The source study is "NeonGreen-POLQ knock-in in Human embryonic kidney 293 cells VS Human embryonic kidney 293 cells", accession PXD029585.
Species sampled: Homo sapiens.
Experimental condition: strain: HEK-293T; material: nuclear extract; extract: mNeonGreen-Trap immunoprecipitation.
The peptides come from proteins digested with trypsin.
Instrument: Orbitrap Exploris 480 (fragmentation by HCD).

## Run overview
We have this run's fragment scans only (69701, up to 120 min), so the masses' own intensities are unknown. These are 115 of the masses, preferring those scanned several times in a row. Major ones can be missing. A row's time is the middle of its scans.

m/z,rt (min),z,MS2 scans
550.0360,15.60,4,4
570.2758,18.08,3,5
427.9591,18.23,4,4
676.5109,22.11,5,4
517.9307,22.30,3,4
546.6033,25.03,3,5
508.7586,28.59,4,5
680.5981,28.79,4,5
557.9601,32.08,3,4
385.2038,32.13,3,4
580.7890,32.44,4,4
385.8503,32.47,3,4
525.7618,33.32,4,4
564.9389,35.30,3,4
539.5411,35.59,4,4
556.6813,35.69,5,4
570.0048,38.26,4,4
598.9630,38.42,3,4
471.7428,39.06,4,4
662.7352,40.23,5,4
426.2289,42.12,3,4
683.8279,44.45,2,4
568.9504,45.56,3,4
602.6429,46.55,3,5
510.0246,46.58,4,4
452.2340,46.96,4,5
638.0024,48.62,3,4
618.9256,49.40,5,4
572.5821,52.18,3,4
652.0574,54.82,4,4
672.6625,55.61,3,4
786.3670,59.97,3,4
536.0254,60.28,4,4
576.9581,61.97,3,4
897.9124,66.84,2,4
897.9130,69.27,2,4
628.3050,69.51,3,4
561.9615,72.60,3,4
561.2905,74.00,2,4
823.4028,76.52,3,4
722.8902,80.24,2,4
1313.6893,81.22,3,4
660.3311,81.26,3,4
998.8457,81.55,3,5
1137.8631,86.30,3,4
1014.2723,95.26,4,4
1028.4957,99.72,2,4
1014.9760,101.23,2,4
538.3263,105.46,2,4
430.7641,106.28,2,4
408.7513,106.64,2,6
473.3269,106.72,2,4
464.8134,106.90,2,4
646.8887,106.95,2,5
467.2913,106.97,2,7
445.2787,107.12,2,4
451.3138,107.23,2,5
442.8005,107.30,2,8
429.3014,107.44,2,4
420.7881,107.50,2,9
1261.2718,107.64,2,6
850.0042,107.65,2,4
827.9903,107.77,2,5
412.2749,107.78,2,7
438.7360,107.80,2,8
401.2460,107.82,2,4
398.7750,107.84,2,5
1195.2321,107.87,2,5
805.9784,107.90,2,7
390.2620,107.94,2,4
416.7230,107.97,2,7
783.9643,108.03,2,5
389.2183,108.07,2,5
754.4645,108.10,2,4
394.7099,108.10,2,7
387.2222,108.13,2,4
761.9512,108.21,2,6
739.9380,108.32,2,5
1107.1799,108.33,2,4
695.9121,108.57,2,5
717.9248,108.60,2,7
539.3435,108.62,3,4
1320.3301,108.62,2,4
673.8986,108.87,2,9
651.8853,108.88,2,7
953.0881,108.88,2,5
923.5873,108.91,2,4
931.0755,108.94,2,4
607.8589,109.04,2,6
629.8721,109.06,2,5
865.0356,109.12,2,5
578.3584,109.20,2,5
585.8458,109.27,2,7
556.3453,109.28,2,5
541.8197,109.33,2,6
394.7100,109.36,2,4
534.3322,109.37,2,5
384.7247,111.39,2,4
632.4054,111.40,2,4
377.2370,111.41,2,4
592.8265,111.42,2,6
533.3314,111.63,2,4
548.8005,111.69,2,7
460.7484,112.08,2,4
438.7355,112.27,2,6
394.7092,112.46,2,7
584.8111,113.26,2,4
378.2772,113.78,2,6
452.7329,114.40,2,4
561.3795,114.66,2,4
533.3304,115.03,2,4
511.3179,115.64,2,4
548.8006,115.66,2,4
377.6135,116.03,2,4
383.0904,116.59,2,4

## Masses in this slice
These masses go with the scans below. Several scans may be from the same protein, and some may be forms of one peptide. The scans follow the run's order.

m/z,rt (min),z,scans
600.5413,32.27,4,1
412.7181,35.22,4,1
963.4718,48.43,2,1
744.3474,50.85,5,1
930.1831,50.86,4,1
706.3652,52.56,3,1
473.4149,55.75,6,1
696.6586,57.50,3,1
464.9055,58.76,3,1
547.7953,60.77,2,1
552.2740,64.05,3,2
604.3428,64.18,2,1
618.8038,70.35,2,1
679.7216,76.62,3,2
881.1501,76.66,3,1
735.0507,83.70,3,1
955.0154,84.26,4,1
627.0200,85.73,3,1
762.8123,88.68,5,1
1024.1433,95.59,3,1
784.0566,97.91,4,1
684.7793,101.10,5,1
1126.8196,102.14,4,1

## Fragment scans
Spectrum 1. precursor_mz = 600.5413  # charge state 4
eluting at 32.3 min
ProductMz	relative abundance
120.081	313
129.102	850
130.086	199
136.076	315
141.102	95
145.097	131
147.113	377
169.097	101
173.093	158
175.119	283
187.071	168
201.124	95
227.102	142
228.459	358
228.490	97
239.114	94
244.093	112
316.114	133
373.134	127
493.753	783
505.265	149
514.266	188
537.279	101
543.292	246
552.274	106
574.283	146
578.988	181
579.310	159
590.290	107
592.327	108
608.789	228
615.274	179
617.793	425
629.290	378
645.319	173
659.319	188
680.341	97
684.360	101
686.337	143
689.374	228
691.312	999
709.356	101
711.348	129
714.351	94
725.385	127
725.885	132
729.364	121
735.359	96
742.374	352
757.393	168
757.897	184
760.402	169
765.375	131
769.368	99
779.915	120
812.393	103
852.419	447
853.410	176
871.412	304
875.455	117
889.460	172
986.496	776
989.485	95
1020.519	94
Ion assignments: {"175.119": "y1", "689.374": "y7", "760.402": "y8", "889.460": "y9", "986.496": "y10", "493.753": "y10++", "543.292": "y11++", "729.364": "y15++", "514.266": "b5", "629.290": "b6", "742.374": "b7", "871.412": "b8", "169.097": "b2-NH3", "853.410": "b8-H2O", "244.093": "int. GGE", "316.114": "int. EAD", "373.134": "int. GGEE"}
Best candidate: KGQEADLEAGGEEVPEANGSAGKR
Chance of being right: 0.90
Protein: Cell growth-regulating nucleolar protein (LYAR, Q9NX58)

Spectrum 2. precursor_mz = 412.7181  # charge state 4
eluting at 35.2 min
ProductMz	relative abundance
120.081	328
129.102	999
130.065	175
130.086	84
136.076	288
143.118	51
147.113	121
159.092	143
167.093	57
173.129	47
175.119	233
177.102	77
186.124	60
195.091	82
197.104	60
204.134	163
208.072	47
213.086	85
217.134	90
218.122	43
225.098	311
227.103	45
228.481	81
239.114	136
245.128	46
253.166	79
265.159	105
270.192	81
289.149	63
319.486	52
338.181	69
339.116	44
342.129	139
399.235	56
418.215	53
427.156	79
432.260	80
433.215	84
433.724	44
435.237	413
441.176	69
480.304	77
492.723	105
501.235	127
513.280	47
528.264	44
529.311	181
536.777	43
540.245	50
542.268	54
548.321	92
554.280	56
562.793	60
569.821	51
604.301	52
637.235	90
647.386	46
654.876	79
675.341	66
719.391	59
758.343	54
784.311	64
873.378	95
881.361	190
Ion assignments: {"175.119": "y1", "338.181": "y2", "435.237": "y3", "218.122": "y3++", "548.321": "y4", "647.386": "y5", "501.235": "b8++", "418.215": "y3-NH3", "227.103": "b2-NH3", "492.723": "b8-NH3++", "542.268": "b9-NH3++", "120.081": "imm. F", "136.076": "imm. Y"}
Best candidate: KDSEKEFHVLPYR
Chance of being right: 0.90
Protein: Protein odr-4 homolog (ODR4, Q5SWX8)

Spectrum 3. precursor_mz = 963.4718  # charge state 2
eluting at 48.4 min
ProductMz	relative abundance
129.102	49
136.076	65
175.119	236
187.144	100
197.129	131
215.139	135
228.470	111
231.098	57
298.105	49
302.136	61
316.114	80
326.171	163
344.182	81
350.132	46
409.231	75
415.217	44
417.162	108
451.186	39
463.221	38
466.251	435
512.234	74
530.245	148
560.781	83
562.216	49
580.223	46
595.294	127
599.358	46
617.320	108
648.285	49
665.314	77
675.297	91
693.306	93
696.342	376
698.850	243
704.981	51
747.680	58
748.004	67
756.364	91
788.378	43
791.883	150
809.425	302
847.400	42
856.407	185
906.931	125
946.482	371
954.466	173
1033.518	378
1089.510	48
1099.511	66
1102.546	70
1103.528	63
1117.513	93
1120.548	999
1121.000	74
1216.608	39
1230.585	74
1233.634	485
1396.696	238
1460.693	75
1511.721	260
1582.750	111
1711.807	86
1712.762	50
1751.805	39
Ion assignments: {"175.119": "y1", "409.231": "y3", "466.251": "y4", "595.294": "y5", "696.342": "y6", "809.425": "y7", "946.482": "y8", "1033.518": "y9", "1120.548": "y10", "560.781": "y10++", "1233.634": "y11", "617.320": "y11++", "1396.696": "y12", "698.850": "y12++", "1511.721": "y13", "756.364": "y13++", "1582.750": "y14", "791.883": "y14++", "1711.807": "y15", "856.407": "y15++", "906.931": "y16++", "215.139": "b2", "344.182": "b3", "415.217": "b4", "530.245": "b5", "693.306": "b6", "1117.513": "b10", "1460.693": "b13", "1102.546": "y10-H2O", "1103.528": "y10-NH3", "1216.608": "y11-NH3", "847.400": "y15-H2O++", "197.129": "b2-H2O", "326.171": "b3-H2O", "512.234": "b5-H2O", "675.297": "b6-H2O", "788.378": "b7-H2O", "1099.511": "b10-H2O", "187.144": "a2", "665.314": "a6", "954.466": "prec-H2O++", "231.098": "int. TE", "298.105": "int. EAD-H2O", "302.136": "int. TEA", "316.114": "int. EAD", "350.132": "int. ADY", "417.162": "int. TEAD", "463.221": "int. ADYL", "136.076": "imm. Y"}
Best candidate: LTEADYLSSHLTEGPHR
Chance of being right: 0.99
Protein: Tudor-interacting repair regulator protein (NUDT16L1, Q9BRJ7)

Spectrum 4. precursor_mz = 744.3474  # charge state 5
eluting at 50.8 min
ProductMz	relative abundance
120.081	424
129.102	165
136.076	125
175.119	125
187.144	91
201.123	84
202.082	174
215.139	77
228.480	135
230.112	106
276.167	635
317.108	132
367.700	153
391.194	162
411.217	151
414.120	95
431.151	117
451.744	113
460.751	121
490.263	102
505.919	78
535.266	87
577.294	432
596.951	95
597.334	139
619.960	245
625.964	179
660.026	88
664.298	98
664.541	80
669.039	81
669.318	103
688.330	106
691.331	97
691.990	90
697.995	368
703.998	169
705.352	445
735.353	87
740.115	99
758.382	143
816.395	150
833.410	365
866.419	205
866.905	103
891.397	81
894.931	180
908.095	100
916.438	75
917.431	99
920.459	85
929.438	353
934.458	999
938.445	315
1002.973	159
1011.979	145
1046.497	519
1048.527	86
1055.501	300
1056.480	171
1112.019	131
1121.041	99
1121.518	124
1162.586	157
Ion assignments: {"175.119": "y1", "276.167": "y2", "391.194": "y3", "490.263": "y4", "577.294": "y5", "705.352": "y6", "833.410": "y7", "934.458": "y8", "597.334": "b5", "367.700": "b6++", "411.217": "b7++", "460.751": "b8++", "758.382": "b13++", "505.919": "b13+++", "866.419": "b15++", "894.931": "b16++", "596.951": "b16+++", "938.445": "b17++", "625.964": "b17+++", "1011.979": "b18++", "1055.501": "b19++", "703.998": "b19+++", "688.330": "y6-NH3", "916.438": "y8-H2O", "917.431": "y8-NH3", "451.744": "b8-H2O++", "929.438": "b17-H2O++", "1002.973": "b18-H2O++", "1046.497": "b19-H2O++", "1112.019": "b20-H2O++", "187.144": "int. IT-CO", "202.082": "int. NS", "215.139": "int. IT", "230.112": "int. TQ", "317.108": "int. SND", "431.151": "int. NSND", "120.081": "imm. F"}
Best candidate: RIPTEHSVLESHESEGSFSMNSNDITQQSVDTR
Chance of being right: 0.99
Protein: Zinc finger and SCAN domain-containing protein 30 (ZSCAN30, Q86W11)

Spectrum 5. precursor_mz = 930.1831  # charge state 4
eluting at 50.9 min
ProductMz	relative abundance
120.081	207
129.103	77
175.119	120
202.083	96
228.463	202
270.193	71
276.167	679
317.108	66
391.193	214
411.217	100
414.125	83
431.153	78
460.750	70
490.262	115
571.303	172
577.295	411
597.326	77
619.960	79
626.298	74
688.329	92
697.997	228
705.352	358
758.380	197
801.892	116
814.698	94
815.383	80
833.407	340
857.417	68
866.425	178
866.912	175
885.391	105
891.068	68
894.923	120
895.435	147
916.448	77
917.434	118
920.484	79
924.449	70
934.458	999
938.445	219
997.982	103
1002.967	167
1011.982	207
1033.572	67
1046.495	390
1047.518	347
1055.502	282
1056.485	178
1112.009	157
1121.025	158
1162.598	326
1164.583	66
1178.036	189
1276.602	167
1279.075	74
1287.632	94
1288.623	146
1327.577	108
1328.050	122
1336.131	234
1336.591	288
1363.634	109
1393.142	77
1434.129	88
Same neutral mass as scan 4, at another charge and at about the same time. Recurring here: that scan's y1, y2, y3, y4, y5, y6, y7 and y8.
Ion assignments: {"175.119": "y1", "276.167": "y2", "391.193": "y3", "490.262": "y4", "577.295": "y5", "705.352": "y6", "833.407": "y7", "934.458": "y8", "1276.602": "y11", "1363.634": "y12", "270.193": "b2", "597.326": "b5", "411.217": "b7++", "920.484": "b8", "460.750": "b8++", "1033.572": "b9", "758.380": "b13++", "801.892": "b14++", "866.425": "b15++", "894.923": "b16++", "938.445": "b17++", "1011.982": "b18++", "1055.502": "b19++", "1121.025": "b20++", "1178.036": "b21++", "814.698": "b22+++", "891.068": "b24+++", "688.329": "y6-NH3", "916.448": "y8-H2O", "917.434": "y8-NH3", "857.417": "b15-H2O++", "1002.967": "b18-H2O++", "1046.495": "b19-H2O++", "1112.009": "b20-H2O++", "1327.577": "b24-NH3++", "1434.129": "b26-H2O++", "202.083": "int. NS", "317.108": "int. SND", "431.153": "int. NSND", "120.081": "imm. F"}
Best candidate: RIPTEHSVLESHESEGSFSMNSNDITQQSVDTR
Chance of being right: 0.99
Protein: Zinc finger and SCAN domain-containing protein 30 (ZSCAN30, Q86W11)

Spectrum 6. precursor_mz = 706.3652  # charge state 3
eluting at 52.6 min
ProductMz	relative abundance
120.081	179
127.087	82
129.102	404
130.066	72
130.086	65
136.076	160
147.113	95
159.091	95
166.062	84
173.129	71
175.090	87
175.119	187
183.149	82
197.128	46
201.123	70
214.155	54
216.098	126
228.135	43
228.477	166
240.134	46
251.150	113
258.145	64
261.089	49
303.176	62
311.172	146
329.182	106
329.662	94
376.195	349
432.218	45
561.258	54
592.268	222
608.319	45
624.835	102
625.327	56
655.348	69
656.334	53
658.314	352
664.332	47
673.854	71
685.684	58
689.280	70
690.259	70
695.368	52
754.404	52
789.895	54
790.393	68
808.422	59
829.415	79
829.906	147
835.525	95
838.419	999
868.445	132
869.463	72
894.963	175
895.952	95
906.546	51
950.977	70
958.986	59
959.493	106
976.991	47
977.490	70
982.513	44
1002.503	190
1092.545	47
Ion assignments: {"175.119": "y1", "608.319": "y5", "808.422": "y7", "1092.545": "y9", "624.835": "y10++", "789.895": "y13++", "838.419": "y14++", "894.963": "y15++", "958.986": "y16++", "1002.503": "y17++", "201.123": "b2", "329.182": "b3", "754.404": "b7", "655.348": "b11++", "829.415": "y14-H2O++", "829.906": "y14-NH3++", "311.172": "b3-H2O", "173.129": "a2", "120.081": "imm. F", "790.393": "y13++ 13C", "959.493": "y16++ 13C"}
Best candidate: ISQLPSQDRHFSLATFNR
Chance of being right: 0.99
Protein: Zinc finger and SCAN domain-containing protein 30 (ZSCAN30, Q86W11)

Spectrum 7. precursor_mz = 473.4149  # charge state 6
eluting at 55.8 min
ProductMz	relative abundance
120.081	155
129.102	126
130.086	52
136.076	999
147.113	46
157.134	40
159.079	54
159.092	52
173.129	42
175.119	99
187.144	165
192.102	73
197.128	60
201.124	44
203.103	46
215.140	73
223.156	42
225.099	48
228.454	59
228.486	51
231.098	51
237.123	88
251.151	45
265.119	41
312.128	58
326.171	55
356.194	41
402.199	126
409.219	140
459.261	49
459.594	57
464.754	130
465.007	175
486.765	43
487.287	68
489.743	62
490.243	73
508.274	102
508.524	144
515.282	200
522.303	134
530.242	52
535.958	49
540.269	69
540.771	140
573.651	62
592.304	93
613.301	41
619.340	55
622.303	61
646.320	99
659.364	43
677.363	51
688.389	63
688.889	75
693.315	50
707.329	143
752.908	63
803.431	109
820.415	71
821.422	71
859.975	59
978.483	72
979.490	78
Against scan 3, this peptide measures about 909.52 Da heavier. The peaks in common include that scan's b2, b5, b6 and y1.
Ion assignments: {"175.119": "y1", "409.219": "y3", "522.303": "y4", "659.364": "y5", "688.389": "y12++", "459.261": "y12+++", "752.908": "y13++", "803.431": "y14++", "535.958": "y14+++", "859.975": "y15++", "573.651": "y15+++", "619.340": "y16+++", "677.363": "y18+++", "215.140": "b2", "530.242": "b5", "693.315": "b6", "197.128": "b2-H2O", "326.171": "b3-H2O", "187.144": "a2", "173.129": "int. LS-CO", "201.124": "int. LS", "203.103": "int. TE-CO", "223.156": "int. HL-CO", "225.099": "int. SH", "231.098": "int. TE", "251.151": "int. HL", "312.128": "int. SSH", "136.076": "imm. Y", "459.594": "y12+++ 13C", "688.889": "y12++ 13C"}
Best candidate: LTEADYLSSHLTEGPHRVVAHLYAR
Chance of being right: 0.99
Protein: Tudor-interacting repair regulator protein (NUDT16L1, Q9BRJ7)
Another precursor seems to contribute: KGTDIMYTGTLDCWRK/4 at m/z 472.73, with y1 147.113, b4 402.199, b5 515.282, y4 592.304, b6 646.320, y5 707.329, y6 820.415, y8 978.483

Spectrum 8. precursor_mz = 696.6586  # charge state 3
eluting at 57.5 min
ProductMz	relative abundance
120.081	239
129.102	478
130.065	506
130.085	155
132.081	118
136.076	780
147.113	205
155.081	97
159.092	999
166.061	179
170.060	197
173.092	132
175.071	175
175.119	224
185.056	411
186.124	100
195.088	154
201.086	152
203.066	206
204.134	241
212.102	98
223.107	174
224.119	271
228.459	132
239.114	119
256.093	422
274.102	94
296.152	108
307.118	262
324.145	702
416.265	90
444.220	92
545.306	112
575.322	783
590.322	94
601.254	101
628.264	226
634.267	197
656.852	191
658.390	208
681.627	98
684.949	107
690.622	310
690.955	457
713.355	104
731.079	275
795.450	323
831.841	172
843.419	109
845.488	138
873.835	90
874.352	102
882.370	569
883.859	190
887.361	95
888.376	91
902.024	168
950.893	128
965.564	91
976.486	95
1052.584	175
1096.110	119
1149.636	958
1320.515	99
Ion assignments: {"175.119": "y1", "416.265": "y3", "545.306": "y4", "658.390": "y5", "795.450": "y6", "965.564": "y8", "1052.584": "y9", "1149.636": "y10", "575.322": "y10++", "656.852": "y11++", "843.419": "y15++", "203.066": "b2", "274.102": "b3", "185.056": "b2-H2O", "256.093": "b3-H2O", "175.071": "a2", "136.076": "imm. Y"}
Best candidate: DSAEGNDSYPSGIHLELQR
Chance of being right: 0.99
Protein: Sulfate transporter (SLC26A2, P50443)

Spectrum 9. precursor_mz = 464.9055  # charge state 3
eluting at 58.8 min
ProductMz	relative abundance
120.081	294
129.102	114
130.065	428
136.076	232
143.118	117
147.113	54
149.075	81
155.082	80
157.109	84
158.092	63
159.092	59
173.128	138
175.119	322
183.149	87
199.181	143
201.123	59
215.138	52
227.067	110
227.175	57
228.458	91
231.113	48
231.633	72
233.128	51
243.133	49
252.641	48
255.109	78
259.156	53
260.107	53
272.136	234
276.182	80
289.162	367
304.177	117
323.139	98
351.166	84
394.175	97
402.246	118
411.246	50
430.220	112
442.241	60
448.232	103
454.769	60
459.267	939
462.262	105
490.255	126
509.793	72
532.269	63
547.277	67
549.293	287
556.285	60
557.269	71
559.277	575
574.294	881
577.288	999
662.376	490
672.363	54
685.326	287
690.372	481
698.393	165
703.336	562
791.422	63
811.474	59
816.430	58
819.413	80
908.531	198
Ion assignments: {"175.119": "y1", "289.162": "y2", "402.246": "y3", "459.267": "y4", "574.294": "y5", "703.336": "y6", "304.177": "b2", "490.255": "b3", "577.288": "b4", "690.372": "b5", "819.413": "b6", "157.109": "y1-H2O", "158.092": "y1-NH3", "272.136": "y2-NH3", "442.241": "y4-NH3", "556.285": "y5-H2O", "557.269": "y5-NH3", "685.326": "y6-H2O", "559.277": "b4-H2O", "672.363": "b5-H2O", "276.182": "a2", "462.262": "a3", "549.293": "a4", "662.376": "a5", "791.422": "a6", "173.128": "int. SL-CO", "201.123": "int. SL", "215.138": "int. LE-CO", "243.133": "int. LE", "120.081": "imm. F", "159.092": "imm. W"}
Best candidate: RFWSLEDGLNR
Chance of being right: 0.99
Protein: Tudor-interacting repair regulator protein (NUDT16L1, Q9BRJ7)
Another precursor seems to contribute: LLMQPLSSIHVR/3 at m/z 465.27, with b2 227.175, y3 411.246, y6 698.393, y7 811.474, y8 908.531

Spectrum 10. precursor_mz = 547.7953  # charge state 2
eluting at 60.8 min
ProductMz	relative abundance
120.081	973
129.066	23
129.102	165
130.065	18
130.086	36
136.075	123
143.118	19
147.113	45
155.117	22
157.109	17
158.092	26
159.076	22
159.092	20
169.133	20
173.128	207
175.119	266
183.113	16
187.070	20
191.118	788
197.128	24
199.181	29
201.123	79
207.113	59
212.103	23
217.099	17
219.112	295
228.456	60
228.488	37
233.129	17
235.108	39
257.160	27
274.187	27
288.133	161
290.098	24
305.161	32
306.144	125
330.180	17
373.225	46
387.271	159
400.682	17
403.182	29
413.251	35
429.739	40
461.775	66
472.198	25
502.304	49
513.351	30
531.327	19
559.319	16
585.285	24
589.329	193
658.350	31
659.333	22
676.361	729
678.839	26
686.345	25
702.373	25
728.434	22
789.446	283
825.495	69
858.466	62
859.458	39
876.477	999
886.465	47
Ion assignments: {"175.119": "y1", "274.187": "y2", "387.271": "y3", "589.329": "y5", "676.361": "y6", "789.446": "y7", "876.477": "y8", "219.112": "b2", "306.144": "b3", "157.109": "y1-H2O", "158.092": "y1-NH3", "257.160": "y2-NH3", "658.350": "y6-H2O", "659.333": "y6-NH3", "858.466": "y8-H2O", "859.458": "y8-NH3", "429.739": "y8-H2O++", "288.133": "b3-H2O", "191.118": "a2", "173.128": "int. SL-CO", "183.113": "int. SL-H2O", "201.123": "int. SL", "207.113": "int. FS-CO", "235.108": "int. FS", "290.098": "int. SSD", "403.182": "int. LSSD", "120.081": "imm. F"}
Best candidate: AFSLSSDLVR
Chance of being right: 0.99
Protein: Zinc finger and SCAN domain-containing protein 30 (ZSCAN30, Q86W11)

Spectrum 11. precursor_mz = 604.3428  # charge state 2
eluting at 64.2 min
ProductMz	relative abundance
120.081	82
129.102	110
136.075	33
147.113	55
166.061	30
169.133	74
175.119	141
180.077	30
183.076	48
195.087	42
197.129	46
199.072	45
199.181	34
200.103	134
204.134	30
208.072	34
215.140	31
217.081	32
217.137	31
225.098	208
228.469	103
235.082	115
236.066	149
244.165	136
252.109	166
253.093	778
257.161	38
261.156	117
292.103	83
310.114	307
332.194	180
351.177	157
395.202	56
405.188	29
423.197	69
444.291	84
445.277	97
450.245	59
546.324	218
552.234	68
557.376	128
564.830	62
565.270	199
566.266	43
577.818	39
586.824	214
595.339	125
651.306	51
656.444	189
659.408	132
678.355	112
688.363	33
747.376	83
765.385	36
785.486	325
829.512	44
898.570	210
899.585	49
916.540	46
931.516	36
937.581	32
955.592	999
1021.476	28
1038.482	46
Ion assignments: {"175.119": "y1", "444.291": "y4", "557.376": "y5", "656.444": "y6", "785.486": "y7", "898.570": "y8", "955.592": "y9", "253.093": "b2", "310.114": "b3", "423.197": "b4", "552.234": "b5", "651.306": "b6", "257.161": "y2-NH3", "937.581": "y9-H2O", "235.082": "b2-H2O", "292.103": "b3-H2O", "405.188": "b4-H2O", "225.098": "a2", "395.202": "a4", "595.339": "prec-H2O++", "195.087": "int. HG"}
Best candidate: DHGLEVLGLVR
Chance of being right: 0.99
Protein: Tudor-interacting repair regulator protein (NUDT16L1, Q9BRJ7) (or a close relative)
Another precursor seems to contribute: NHVVDISESGLITIAGGK/3 at m/z 603.99, with y1 147.113, y2 204.134, b2 252.109, y3 261.156, y4 332.194, b3 351.177, y5 445.277, b4 450.245, y6 546.324, b5 565.270, y7 659.408, b6 678.355, b7 765.385, y9 829.512, y10 916.540, b10 1038.482

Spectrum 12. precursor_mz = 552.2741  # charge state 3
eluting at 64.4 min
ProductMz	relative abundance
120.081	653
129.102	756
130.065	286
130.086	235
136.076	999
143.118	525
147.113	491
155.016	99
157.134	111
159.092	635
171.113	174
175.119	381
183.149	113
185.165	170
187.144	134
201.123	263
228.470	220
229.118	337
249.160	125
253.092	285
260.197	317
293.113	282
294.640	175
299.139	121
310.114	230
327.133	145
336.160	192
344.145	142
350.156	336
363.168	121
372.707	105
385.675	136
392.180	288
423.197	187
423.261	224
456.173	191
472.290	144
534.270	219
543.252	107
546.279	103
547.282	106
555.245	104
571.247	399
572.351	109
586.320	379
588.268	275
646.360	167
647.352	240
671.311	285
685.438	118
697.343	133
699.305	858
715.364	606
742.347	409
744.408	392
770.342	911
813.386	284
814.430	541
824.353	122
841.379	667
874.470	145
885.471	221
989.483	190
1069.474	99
Ion assignments: none made
Best candidate: not identified

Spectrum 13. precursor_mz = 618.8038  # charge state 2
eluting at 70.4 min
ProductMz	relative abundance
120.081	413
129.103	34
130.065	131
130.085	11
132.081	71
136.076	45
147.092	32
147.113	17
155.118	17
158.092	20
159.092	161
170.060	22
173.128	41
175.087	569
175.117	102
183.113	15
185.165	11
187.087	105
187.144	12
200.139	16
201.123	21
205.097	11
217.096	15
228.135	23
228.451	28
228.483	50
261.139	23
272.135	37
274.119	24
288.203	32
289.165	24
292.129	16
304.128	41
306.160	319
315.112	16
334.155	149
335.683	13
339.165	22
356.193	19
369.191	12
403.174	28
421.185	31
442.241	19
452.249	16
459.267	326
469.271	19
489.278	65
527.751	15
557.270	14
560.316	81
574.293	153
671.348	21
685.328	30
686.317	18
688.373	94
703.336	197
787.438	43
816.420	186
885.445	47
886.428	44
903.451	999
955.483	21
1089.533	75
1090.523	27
Compared with scan 9, the neutral mass is about 156.10 Da lighter. Recurring here: scan 9's y1, y4, y5 and y6. Moved by the same mass: scan 9's b3 to 334.155 (b2 here), b4 to 421.185 (b3 here).
Ion assignments: {"175.117": "y1", "459.267": "y4", "574.293": "y5", "703.336": "y6", "816.420": "y7", "903.451": "y8", "1089.533": "y9", "334.155": "b2", "421.185": "b3", "158.092": "y1-NH3", "272.135": "y2-NH3", "442.241": "y4-NH3", "557.270": "y5-NH3", "685.328": "y6-H2O", "885.445": "y8-H2O", "886.428": "y8-NH3", "403.174": "b3-H2O", "306.160": "a2", "173.128": "int. SL-CO", "183.113": "int. SL-H2O", "200.139": "int. LN-CO", "201.123": "int. SL", "228.135": "int. LN", "274.119": "int. WS", "120.081": "imm. F", "159.092": "imm. W"}
Best candidate: FWSLEDGLNR
Chance of being right: 0.99
Protein: Tudor-interacting repair regulator protein (NUDT16L1, Q9BRJ7)

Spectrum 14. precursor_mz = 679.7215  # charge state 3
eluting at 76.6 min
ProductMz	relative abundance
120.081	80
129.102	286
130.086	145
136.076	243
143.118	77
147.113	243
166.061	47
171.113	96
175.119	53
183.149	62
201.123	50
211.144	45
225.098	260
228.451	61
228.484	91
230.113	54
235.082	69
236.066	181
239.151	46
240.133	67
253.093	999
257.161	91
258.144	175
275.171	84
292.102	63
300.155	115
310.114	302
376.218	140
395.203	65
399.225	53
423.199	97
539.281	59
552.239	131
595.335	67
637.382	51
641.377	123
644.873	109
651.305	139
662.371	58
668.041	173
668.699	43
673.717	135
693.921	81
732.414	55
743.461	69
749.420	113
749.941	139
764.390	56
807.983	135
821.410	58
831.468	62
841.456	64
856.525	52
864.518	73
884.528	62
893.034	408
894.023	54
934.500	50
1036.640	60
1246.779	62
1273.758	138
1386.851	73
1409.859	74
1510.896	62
Against scan 11, the neutral mass is about 829.47 Da heavier. Shared peaks include that scan's b2, b3, b4, b5 and b6. Moved by the same mass: that scan's y4 to 1273.758 (y11 here), y5 to 1386.851 (y12 here).
Ion assignments: {"147.113": "y1", "275.171": "y2", "376.218": "y3", "539.281": "y4", "749.420": "y6", "1273.758": "y11", "637.382": "y11++", "1386.851": "y12", "693.921": "y12++", "743.461": "y13++", "807.983": "y14++", "864.518": "y15++", "893.034": "y16++", "641.377": "y17+++", "253.093": "b2", "310.114": "b3", "423.199": "b4", "552.239": "b5", "651.305": "b6", "764.390": "b7", "821.410": "b8", "934.500": "b9", "595.335": "b11++", "644.873": "b12++", "749.941": "b14++", "831.468": "b15++", "129.102": "y1-H2O", "130.086": "y1-NH3", "257.161": "y2-H2O", "258.144": "y2-NH3", "884.528": "y16-NH3++", "235.082": "b2-H2O", "292.102": "b3-H2O", "225.098": "a2", "395.203": "a4", "673.717": "prec-H2O+++", "143.118": "int. GL-CO", "171.113": "int. GL", "183.149": "int. PL-CO", "211.144": "int. PL", "230.113": "int. TQ", "300.155": "int. GLE", "399.225": "int. GLEV", "136.076": "imm. Y"}
Best candidate: DHGLEVLGLVRVPLYTQK
Chance of being right: 0.99
Protein: Tudor-interacting repair regulator protein (NUDT16L1, Q9BRJ7)

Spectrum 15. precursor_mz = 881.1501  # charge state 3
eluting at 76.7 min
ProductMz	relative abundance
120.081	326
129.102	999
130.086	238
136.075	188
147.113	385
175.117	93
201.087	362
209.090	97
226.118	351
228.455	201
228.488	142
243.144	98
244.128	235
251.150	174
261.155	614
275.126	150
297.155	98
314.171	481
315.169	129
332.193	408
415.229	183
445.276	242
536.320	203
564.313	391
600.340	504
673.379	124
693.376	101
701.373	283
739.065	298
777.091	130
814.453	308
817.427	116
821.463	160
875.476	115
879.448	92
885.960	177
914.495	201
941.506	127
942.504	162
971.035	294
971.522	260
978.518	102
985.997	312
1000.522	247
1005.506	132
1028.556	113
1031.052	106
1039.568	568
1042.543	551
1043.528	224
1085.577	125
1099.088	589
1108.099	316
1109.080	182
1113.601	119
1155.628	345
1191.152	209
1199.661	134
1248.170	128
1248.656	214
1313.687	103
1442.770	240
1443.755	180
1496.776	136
Ion assignments: {"147.113": "y1", "261.155": "y2", "332.193": "y3", "445.276": "y4", "600.340": "y10++", "821.463": "y14++", "914.495": "y16++", "971.035": "y17++", "1039.568": "y18++", "1108.099": "y19++", "201.087": "b2", "314.171": "b3", "564.313": "b5", "701.373": "b6", "814.453": "b7", "1000.522": "b9", "1113.601": "b10", "1442.770": "b13", "985.997": "b17++", "1042.543": "b18++", "1099.088": "b19++", "1155.628": "b20++", "1191.152": "b21++", "1248.170": "b22++", "129.102": "y1-H2O", "130.086": "y1-NH3", "243.144": "y2-H2O", "244.128": "y2-NH3", "315.169": "y3-NH3", "1031.052": "y18-NH3++", "536.320": "a5", "673.379": "a6", "875.476": "prec-NH3+++", "251.150": "int. IH", "275.126": "int. HH"}
Best candidate: AEIIHHLADLLTDQRDEILLANK
Chance of being right: 0.99
Protein: Delta-1-pyrroline-5-carboxylate synthase (ALDH18A1, P54886)

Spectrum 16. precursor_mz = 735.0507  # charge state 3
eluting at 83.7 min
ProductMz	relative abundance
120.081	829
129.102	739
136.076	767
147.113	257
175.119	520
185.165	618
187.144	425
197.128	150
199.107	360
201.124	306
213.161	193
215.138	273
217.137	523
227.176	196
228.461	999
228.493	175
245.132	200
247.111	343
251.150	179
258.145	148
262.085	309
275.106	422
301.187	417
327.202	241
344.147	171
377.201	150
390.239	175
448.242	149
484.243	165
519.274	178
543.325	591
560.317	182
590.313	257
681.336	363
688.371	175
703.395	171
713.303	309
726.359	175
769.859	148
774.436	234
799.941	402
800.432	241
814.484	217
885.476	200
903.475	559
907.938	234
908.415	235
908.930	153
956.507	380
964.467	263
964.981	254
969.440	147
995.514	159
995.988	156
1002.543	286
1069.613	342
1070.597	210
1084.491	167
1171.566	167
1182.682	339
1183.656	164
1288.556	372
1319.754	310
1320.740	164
Ion assignments: {"147.113": "y1", "377.201": "y3", "448.242": "y4", "519.274": "y5", "590.313": "y6", "703.395": "y7", "774.436": "y8", "903.475": "y9", "1002.543": "y10", "799.941": "y15++", "995.988": "y18++", "213.161": "b2", "327.202": "b3", "129.102": "y1-H2O", "258.145": "y2-H2O", "885.476": "y9-H2O", "185.165": "a2"}
Best candidate: VLNMM(ox)PEEKLVEALAAATEK
Chance of being right: 0.60
Alternative assignments: VLNM(ox)MPEEKLVEALAAATEK, 0.40
The site of the modification is ambiguous.
Protein: Tudor-interacting repair regulator protein (NUDT16L1, Q9BRJ7)

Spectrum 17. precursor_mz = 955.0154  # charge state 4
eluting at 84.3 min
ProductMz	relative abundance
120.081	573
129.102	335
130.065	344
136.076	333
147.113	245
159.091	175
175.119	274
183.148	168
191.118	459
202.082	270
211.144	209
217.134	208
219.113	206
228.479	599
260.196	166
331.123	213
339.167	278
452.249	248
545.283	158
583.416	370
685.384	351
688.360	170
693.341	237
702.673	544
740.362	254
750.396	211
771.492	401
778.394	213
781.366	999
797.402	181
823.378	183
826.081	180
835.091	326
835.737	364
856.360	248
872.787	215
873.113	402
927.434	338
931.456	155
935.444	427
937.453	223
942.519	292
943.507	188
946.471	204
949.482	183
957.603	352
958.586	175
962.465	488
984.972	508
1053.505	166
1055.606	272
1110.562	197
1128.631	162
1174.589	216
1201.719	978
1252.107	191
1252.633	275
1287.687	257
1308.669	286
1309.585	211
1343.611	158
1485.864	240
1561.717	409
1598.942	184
Ion assignments: {"147.113": "y1", "260.196": "y2", "583.416": "y5", "771.492": "y7", "957.603": "y9", "1201.719": "y11", "1485.864": "y14", "1598.942": "y15", "219.113": "b2", "1561.717": "b13", "781.366": "b13++", "935.444": "b16++", "984.972": "b17++", "1053.505": "b18++", "702.673": "b18+++", "740.362": "b19+++", "1252.107": "b22++", "835.091": "b22+++", "1308.669": "b23++", "872.787": "b23+++", "129.102": "y1-H2O", "191.118": "a2", "183.148": "int. LP-CO", "211.144": "int. LP", "545.283": "int. PPNVH", "120.081": "imm. F", "159.091": "imm. W"}
Best candidate: AFSESLKRPWEDDPPNVHIIGNLPFSVSTPLIIK
Chance of being right: 0.90
Protein: Dimethyladenosine transferase 1, mitochondrial (TFB1M, Q8WVM0)

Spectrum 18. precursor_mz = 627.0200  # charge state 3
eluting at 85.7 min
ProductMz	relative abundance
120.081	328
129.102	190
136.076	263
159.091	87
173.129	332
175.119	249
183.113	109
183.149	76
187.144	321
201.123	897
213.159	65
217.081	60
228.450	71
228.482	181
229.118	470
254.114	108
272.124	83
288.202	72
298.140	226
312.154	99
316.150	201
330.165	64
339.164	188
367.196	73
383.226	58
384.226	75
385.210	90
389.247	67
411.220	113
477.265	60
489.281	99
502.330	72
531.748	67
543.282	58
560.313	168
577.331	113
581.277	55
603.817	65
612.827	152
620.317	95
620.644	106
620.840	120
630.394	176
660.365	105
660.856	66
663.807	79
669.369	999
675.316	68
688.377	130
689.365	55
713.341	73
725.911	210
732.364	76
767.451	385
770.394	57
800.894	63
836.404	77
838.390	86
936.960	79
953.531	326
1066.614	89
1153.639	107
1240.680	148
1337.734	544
Ion assignments: {"288.202": "y2", "389.247": "y3", "502.330": "y4", "630.394": "y5", "767.451": "y6", "384.226": "y6++", "953.531": "y7", "477.265": "y7++", "1066.614": "y8", "1153.639": "y9", "577.331": "y9++", "1240.680": "y10", "620.840": "y10++", "1337.734": "y11", "669.369": "y11++", "725.911": "y12++", "229.118": "b2", "316.150": "b3", "689.365": "b12++", "660.365": "y11-H2O++", "660.856": "y11-NH3++", "298.140": "b3-H2O", "411.220": "b4-H2O", "201.123": "a2", "217.081": "int. ES", "254.114": "int. PSS-H2O", "272.124": "int. PSS", "312.154": "int. ESI-H2O", "330.165": "int. ESI", "385.210": "int. LPSS", "159.091": "imm. W"}
Best candidate: VESILPSSLWHQLTRI
Chance of being right: 0.99
Protein: Isoform 4 of Suppressor of tumorigenicity 7 protein (ST7, Q9NRC1-4) (or a close relative)

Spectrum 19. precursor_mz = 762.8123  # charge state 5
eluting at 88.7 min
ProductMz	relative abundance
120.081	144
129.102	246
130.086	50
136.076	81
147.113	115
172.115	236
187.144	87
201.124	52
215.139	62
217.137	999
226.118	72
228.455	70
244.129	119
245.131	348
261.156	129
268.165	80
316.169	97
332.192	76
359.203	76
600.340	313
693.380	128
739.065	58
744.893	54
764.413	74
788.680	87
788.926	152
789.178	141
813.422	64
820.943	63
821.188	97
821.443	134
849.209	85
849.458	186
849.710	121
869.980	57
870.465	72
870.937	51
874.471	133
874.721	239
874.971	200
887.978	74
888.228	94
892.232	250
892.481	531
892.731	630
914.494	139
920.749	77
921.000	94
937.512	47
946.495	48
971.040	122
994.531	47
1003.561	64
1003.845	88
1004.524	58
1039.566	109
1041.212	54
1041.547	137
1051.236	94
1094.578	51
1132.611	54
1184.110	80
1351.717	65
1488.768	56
Relative to scan 15, this peptide measures about 1168.60 Da heavier. Shared peaks include that scan's y1, y2, y3, y10++, y16++, y17++ and y18++.
Ion assignments: {"147.113": "y1", "261.156": "y2", "332.192": "y3", "600.340": "y10++", "914.494": "y16++", "971.040": "y17++", "1039.566": "y18++", "693.380": "y18+++", "739.065": "y19+++", "1051.236": "y27+++", "245.131": "b2", "316.169": "b3", "129.102": "y1-H2O", "130.086": "y1-NH3", "244.129": "y2-NH3", "870.465": "y15-NH3++", "217.137": "a2"}
Best candidate: MLATLEPEQRAEIIHHLADLLTDQRDEILLANK
Chance of being right: 0.90
Protein: Delta-1-pyrroline-5-carboxylate synthase (ALDH18A1, P54886)

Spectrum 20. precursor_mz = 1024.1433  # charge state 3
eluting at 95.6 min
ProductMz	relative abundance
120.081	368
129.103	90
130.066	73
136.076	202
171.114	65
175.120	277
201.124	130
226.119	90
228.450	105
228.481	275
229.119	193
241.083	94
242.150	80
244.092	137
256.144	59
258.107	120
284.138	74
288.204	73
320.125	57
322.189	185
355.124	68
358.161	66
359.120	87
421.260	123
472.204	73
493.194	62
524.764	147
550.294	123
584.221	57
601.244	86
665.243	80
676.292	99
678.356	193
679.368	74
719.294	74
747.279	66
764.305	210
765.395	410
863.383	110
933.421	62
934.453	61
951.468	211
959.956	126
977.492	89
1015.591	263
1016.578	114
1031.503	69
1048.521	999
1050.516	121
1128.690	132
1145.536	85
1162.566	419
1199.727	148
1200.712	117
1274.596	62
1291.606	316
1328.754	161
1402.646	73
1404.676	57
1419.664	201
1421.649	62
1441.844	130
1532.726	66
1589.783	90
Ion assignments: {"175.120": "y1", "322.189": "y2", "421.260": "y3", "550.294": "y4", "678.356": "y5", "765.395": "y6", "951.468": "y7", "1048.521": "y8", "524.764": "y8++", "1162.566": "y9", "1291.606": "y10", "1419.664": "y11", "1532.726": "y12", "1589.783": "y13", "1421.649": "y23++", "229.119": "b2", "358.161": "b3", "601.244": "b5", "764.305": "b6", "863.383": "b7", "934.453": "y7-NH3", "1031.503": "y8-NH3", "1145.536": "y9-NH3", "1274.596": "y10-NH3", "1402.646": "y11-NH3", "584.221": "b5-NH3", "747.279": "b6-NH3", "201.124": "a2", "171.114": "int. GL", "242.150": "int. LQ", "244.092": "int. EN", "256.144": "int. PW-CO", "258.107": "int. QE", "284.138": "int. PW", "320.125": "int. DFG", "359.120": "int. DQD", "472.204": "int. LDQD", "120.081": "imm. F", "136.076": "imm. Y"}
Best candidate: VEEENYVLDQDFGLQENPWSQEVFR
Chance of being right: 0.99
Protein: Zinc finger and SCAN domain-containing protein 30 (ZSCAN30, Q86W11)

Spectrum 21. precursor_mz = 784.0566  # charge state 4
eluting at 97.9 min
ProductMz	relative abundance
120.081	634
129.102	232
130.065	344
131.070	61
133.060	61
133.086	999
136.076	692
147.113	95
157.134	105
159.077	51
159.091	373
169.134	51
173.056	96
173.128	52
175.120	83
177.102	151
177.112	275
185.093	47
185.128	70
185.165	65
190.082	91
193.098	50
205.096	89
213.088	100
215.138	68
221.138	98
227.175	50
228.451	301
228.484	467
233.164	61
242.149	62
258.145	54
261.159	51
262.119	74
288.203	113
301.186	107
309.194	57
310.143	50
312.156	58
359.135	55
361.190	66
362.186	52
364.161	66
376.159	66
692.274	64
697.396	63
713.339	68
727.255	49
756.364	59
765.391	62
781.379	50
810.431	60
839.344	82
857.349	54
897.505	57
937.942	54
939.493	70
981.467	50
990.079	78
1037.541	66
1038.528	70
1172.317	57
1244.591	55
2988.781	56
Ion assignments: none made
Best candidate: not identified

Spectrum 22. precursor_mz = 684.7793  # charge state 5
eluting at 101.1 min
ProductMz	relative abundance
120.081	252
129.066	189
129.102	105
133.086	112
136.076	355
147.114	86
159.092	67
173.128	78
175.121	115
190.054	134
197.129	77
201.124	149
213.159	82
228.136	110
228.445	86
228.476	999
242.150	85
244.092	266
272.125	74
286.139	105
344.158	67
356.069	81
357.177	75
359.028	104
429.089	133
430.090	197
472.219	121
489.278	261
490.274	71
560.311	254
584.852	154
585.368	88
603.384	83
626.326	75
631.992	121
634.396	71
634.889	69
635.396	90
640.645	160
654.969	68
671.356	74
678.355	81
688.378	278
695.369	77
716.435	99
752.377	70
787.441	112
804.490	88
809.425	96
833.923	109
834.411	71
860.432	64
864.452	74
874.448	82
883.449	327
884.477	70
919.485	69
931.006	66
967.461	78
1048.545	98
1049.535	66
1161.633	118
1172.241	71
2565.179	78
Ion assignments: {"147.114": "y1", "919.485": "y7", "1048.545": "y8", "1161.633": "y9", "695.369": "y11++", "809.425": "y13++", "129.102": "b2++", "584.852": "b11++", "634.396": "b12++", "787.441": "y6-NH3", "864.452": "y14-H2O++", "136.076": "imm. Y", "159.092": "imm. W"}
Best candidate: KKPVVVSGPYIVYMLQDLDILEDWTTIRK
Chance of being right: 0.90
Protein: Breast cancer metastasis-suppressor 1-like protein (BRMS1L, Q5PSV4)

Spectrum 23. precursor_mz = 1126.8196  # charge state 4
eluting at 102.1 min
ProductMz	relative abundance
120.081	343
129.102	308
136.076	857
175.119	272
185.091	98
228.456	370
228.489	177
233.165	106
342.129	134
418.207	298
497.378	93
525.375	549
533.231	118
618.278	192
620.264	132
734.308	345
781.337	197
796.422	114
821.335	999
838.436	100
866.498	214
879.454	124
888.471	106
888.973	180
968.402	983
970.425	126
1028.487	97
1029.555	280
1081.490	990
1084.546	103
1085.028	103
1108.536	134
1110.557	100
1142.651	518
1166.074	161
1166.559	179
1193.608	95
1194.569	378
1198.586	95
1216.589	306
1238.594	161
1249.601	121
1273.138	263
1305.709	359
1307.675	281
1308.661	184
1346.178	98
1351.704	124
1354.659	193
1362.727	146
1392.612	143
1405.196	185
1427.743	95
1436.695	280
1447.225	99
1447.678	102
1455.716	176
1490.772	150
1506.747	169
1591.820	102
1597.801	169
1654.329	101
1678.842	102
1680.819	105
Ion assignments: {"175.119": "y1", "418.207": "y3", "533.231": "y4", "620.264": "y5", "734.308": "y6", "821.335": "y7", "968.402": "y8", "1081.490": "y9", "1194.569": "y10", "1307.675": "y11", "1436.695": "y12", "1678.842": "y14", "1084.546": "y18++", "1166.074": "y19++", "1216.589": "y20++", "1273.138": "y21++", "1354.659": "y22++", "1405.196": "y23++", "1455.716": "y24++", "525.375": "b5", "866.498": "b8", "1029.555": "b9", "1142.651": "b10", "1305.709": "b11", "1362.727": "b12", "1490.772": "b13", "1591.820": "b14", "796.422": "b14++", "1597.801": "b27++", "1654.329": "b28++", "1447.225": "y24-NH3++", "838.436": "b15-NH3++", "888.471": "b16-H2O++", "888.973": "b16-NH3++", "497.378": "a5", "342.129": "int. PED", "618.278": "int. PEDYL", "781.337": "int. PEDYLY", "120.081": "imm. F", "136.076": "imm. Y"}
Best candidate: KLLGLPEDYLYGQTTTYLTYNDFINKELILFSNSDNER as its M+3 isotope
Chance of being right: 0.99
Protein: DNA topoisomerase 2-alpha (TOP2A, P11388)

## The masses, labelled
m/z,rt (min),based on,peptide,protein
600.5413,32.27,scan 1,KGQEADLEAGGEEVPEANGSAGKR,LYAR
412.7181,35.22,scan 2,KDSEKEFHVLPYR,ODR4
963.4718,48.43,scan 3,LTEADYLSSHLTEGPHR,NUDT16L1
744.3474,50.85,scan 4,RIPTEHSVLESHESEGSFSMNSNDITQQSVDTR,ZSCAN30
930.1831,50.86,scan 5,RIPTEHSVLESHESEGSFSMNSNDITQQSVDTR,ZSCAN30
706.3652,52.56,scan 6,ISQLPSQDRHFSLATFNR,ZSCAN30
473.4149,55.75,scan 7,LTEADYLSSHLTEGPHRVVAHLYAR,NUDT16L1
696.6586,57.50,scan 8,DSAEGNDSYPSGIHLELQR,SLC26A2
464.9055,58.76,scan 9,RFWSLEDGLNR,NUDT16L1
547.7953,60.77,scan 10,AFSLSSDLVR,ZSCAN30
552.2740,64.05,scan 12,unknown,-
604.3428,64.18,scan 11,DHGLEVLGLVR,NUDT16L1 (or a close relative)
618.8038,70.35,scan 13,FWSLEDGLNR,NUDT16L1
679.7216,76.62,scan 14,DHGLEVLGLVRVPLYTQK,NUDT16L1
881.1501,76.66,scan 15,AEIIHHLADLLTDQRDEILLANK,ALDH18A1
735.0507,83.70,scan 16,VLNMM(ox)PEEKLVEALAAATEK (site uncertain),NUDT16L1
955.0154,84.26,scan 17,AFSESLKRPWEDDPPNVHIIGNLPFSVSTPLIIK,TFB1M
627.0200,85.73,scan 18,VESILPSSLWHQLTRI,ST7 (or a close relative)
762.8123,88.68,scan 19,MLATLEPEQRAEIIHHLADLLTDQRDEILLANK,ALDH18A1
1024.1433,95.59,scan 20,VEEENYVLDQDFGLQENPWSQEVFR,ZSCAN30
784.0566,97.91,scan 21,unknown,-
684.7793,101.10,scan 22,KKPVVVSGPYIVYMLQDLDILEDWTTIRK,BRMS1L
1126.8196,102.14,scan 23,KLLGLPEDYLYGQTTTYLTYNDFINKELILFSNSDNER as its M+3 isotope,TOP2A

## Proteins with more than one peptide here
- Scans 3, 7, 9, 11, 13, 14 and 16: 7 peptides of Tudor-interacting repair regulator protein (NUDT16L1, Q9BRJ7). These scans cover residues 70-80, 91-115, 134-151 and 179-198 of its 211 residues. 1 of the peptides could also come from a close relative.
- Scans 4, 5, 6, 10 and 20: 4 peptides of Zinc finger and SCAN domain-containing protein 30 (ZSCAN30, Q86W11). These scans cover residues 24-48, 247-297 and 337-346 of its 494 residues.
- Scans 15 and 19: 2 peptides of Delta-1-pyrroline-5-carboxylate synthase (ALDH18A1, P54886). These scans cover residues 376-408 of its 795 residues.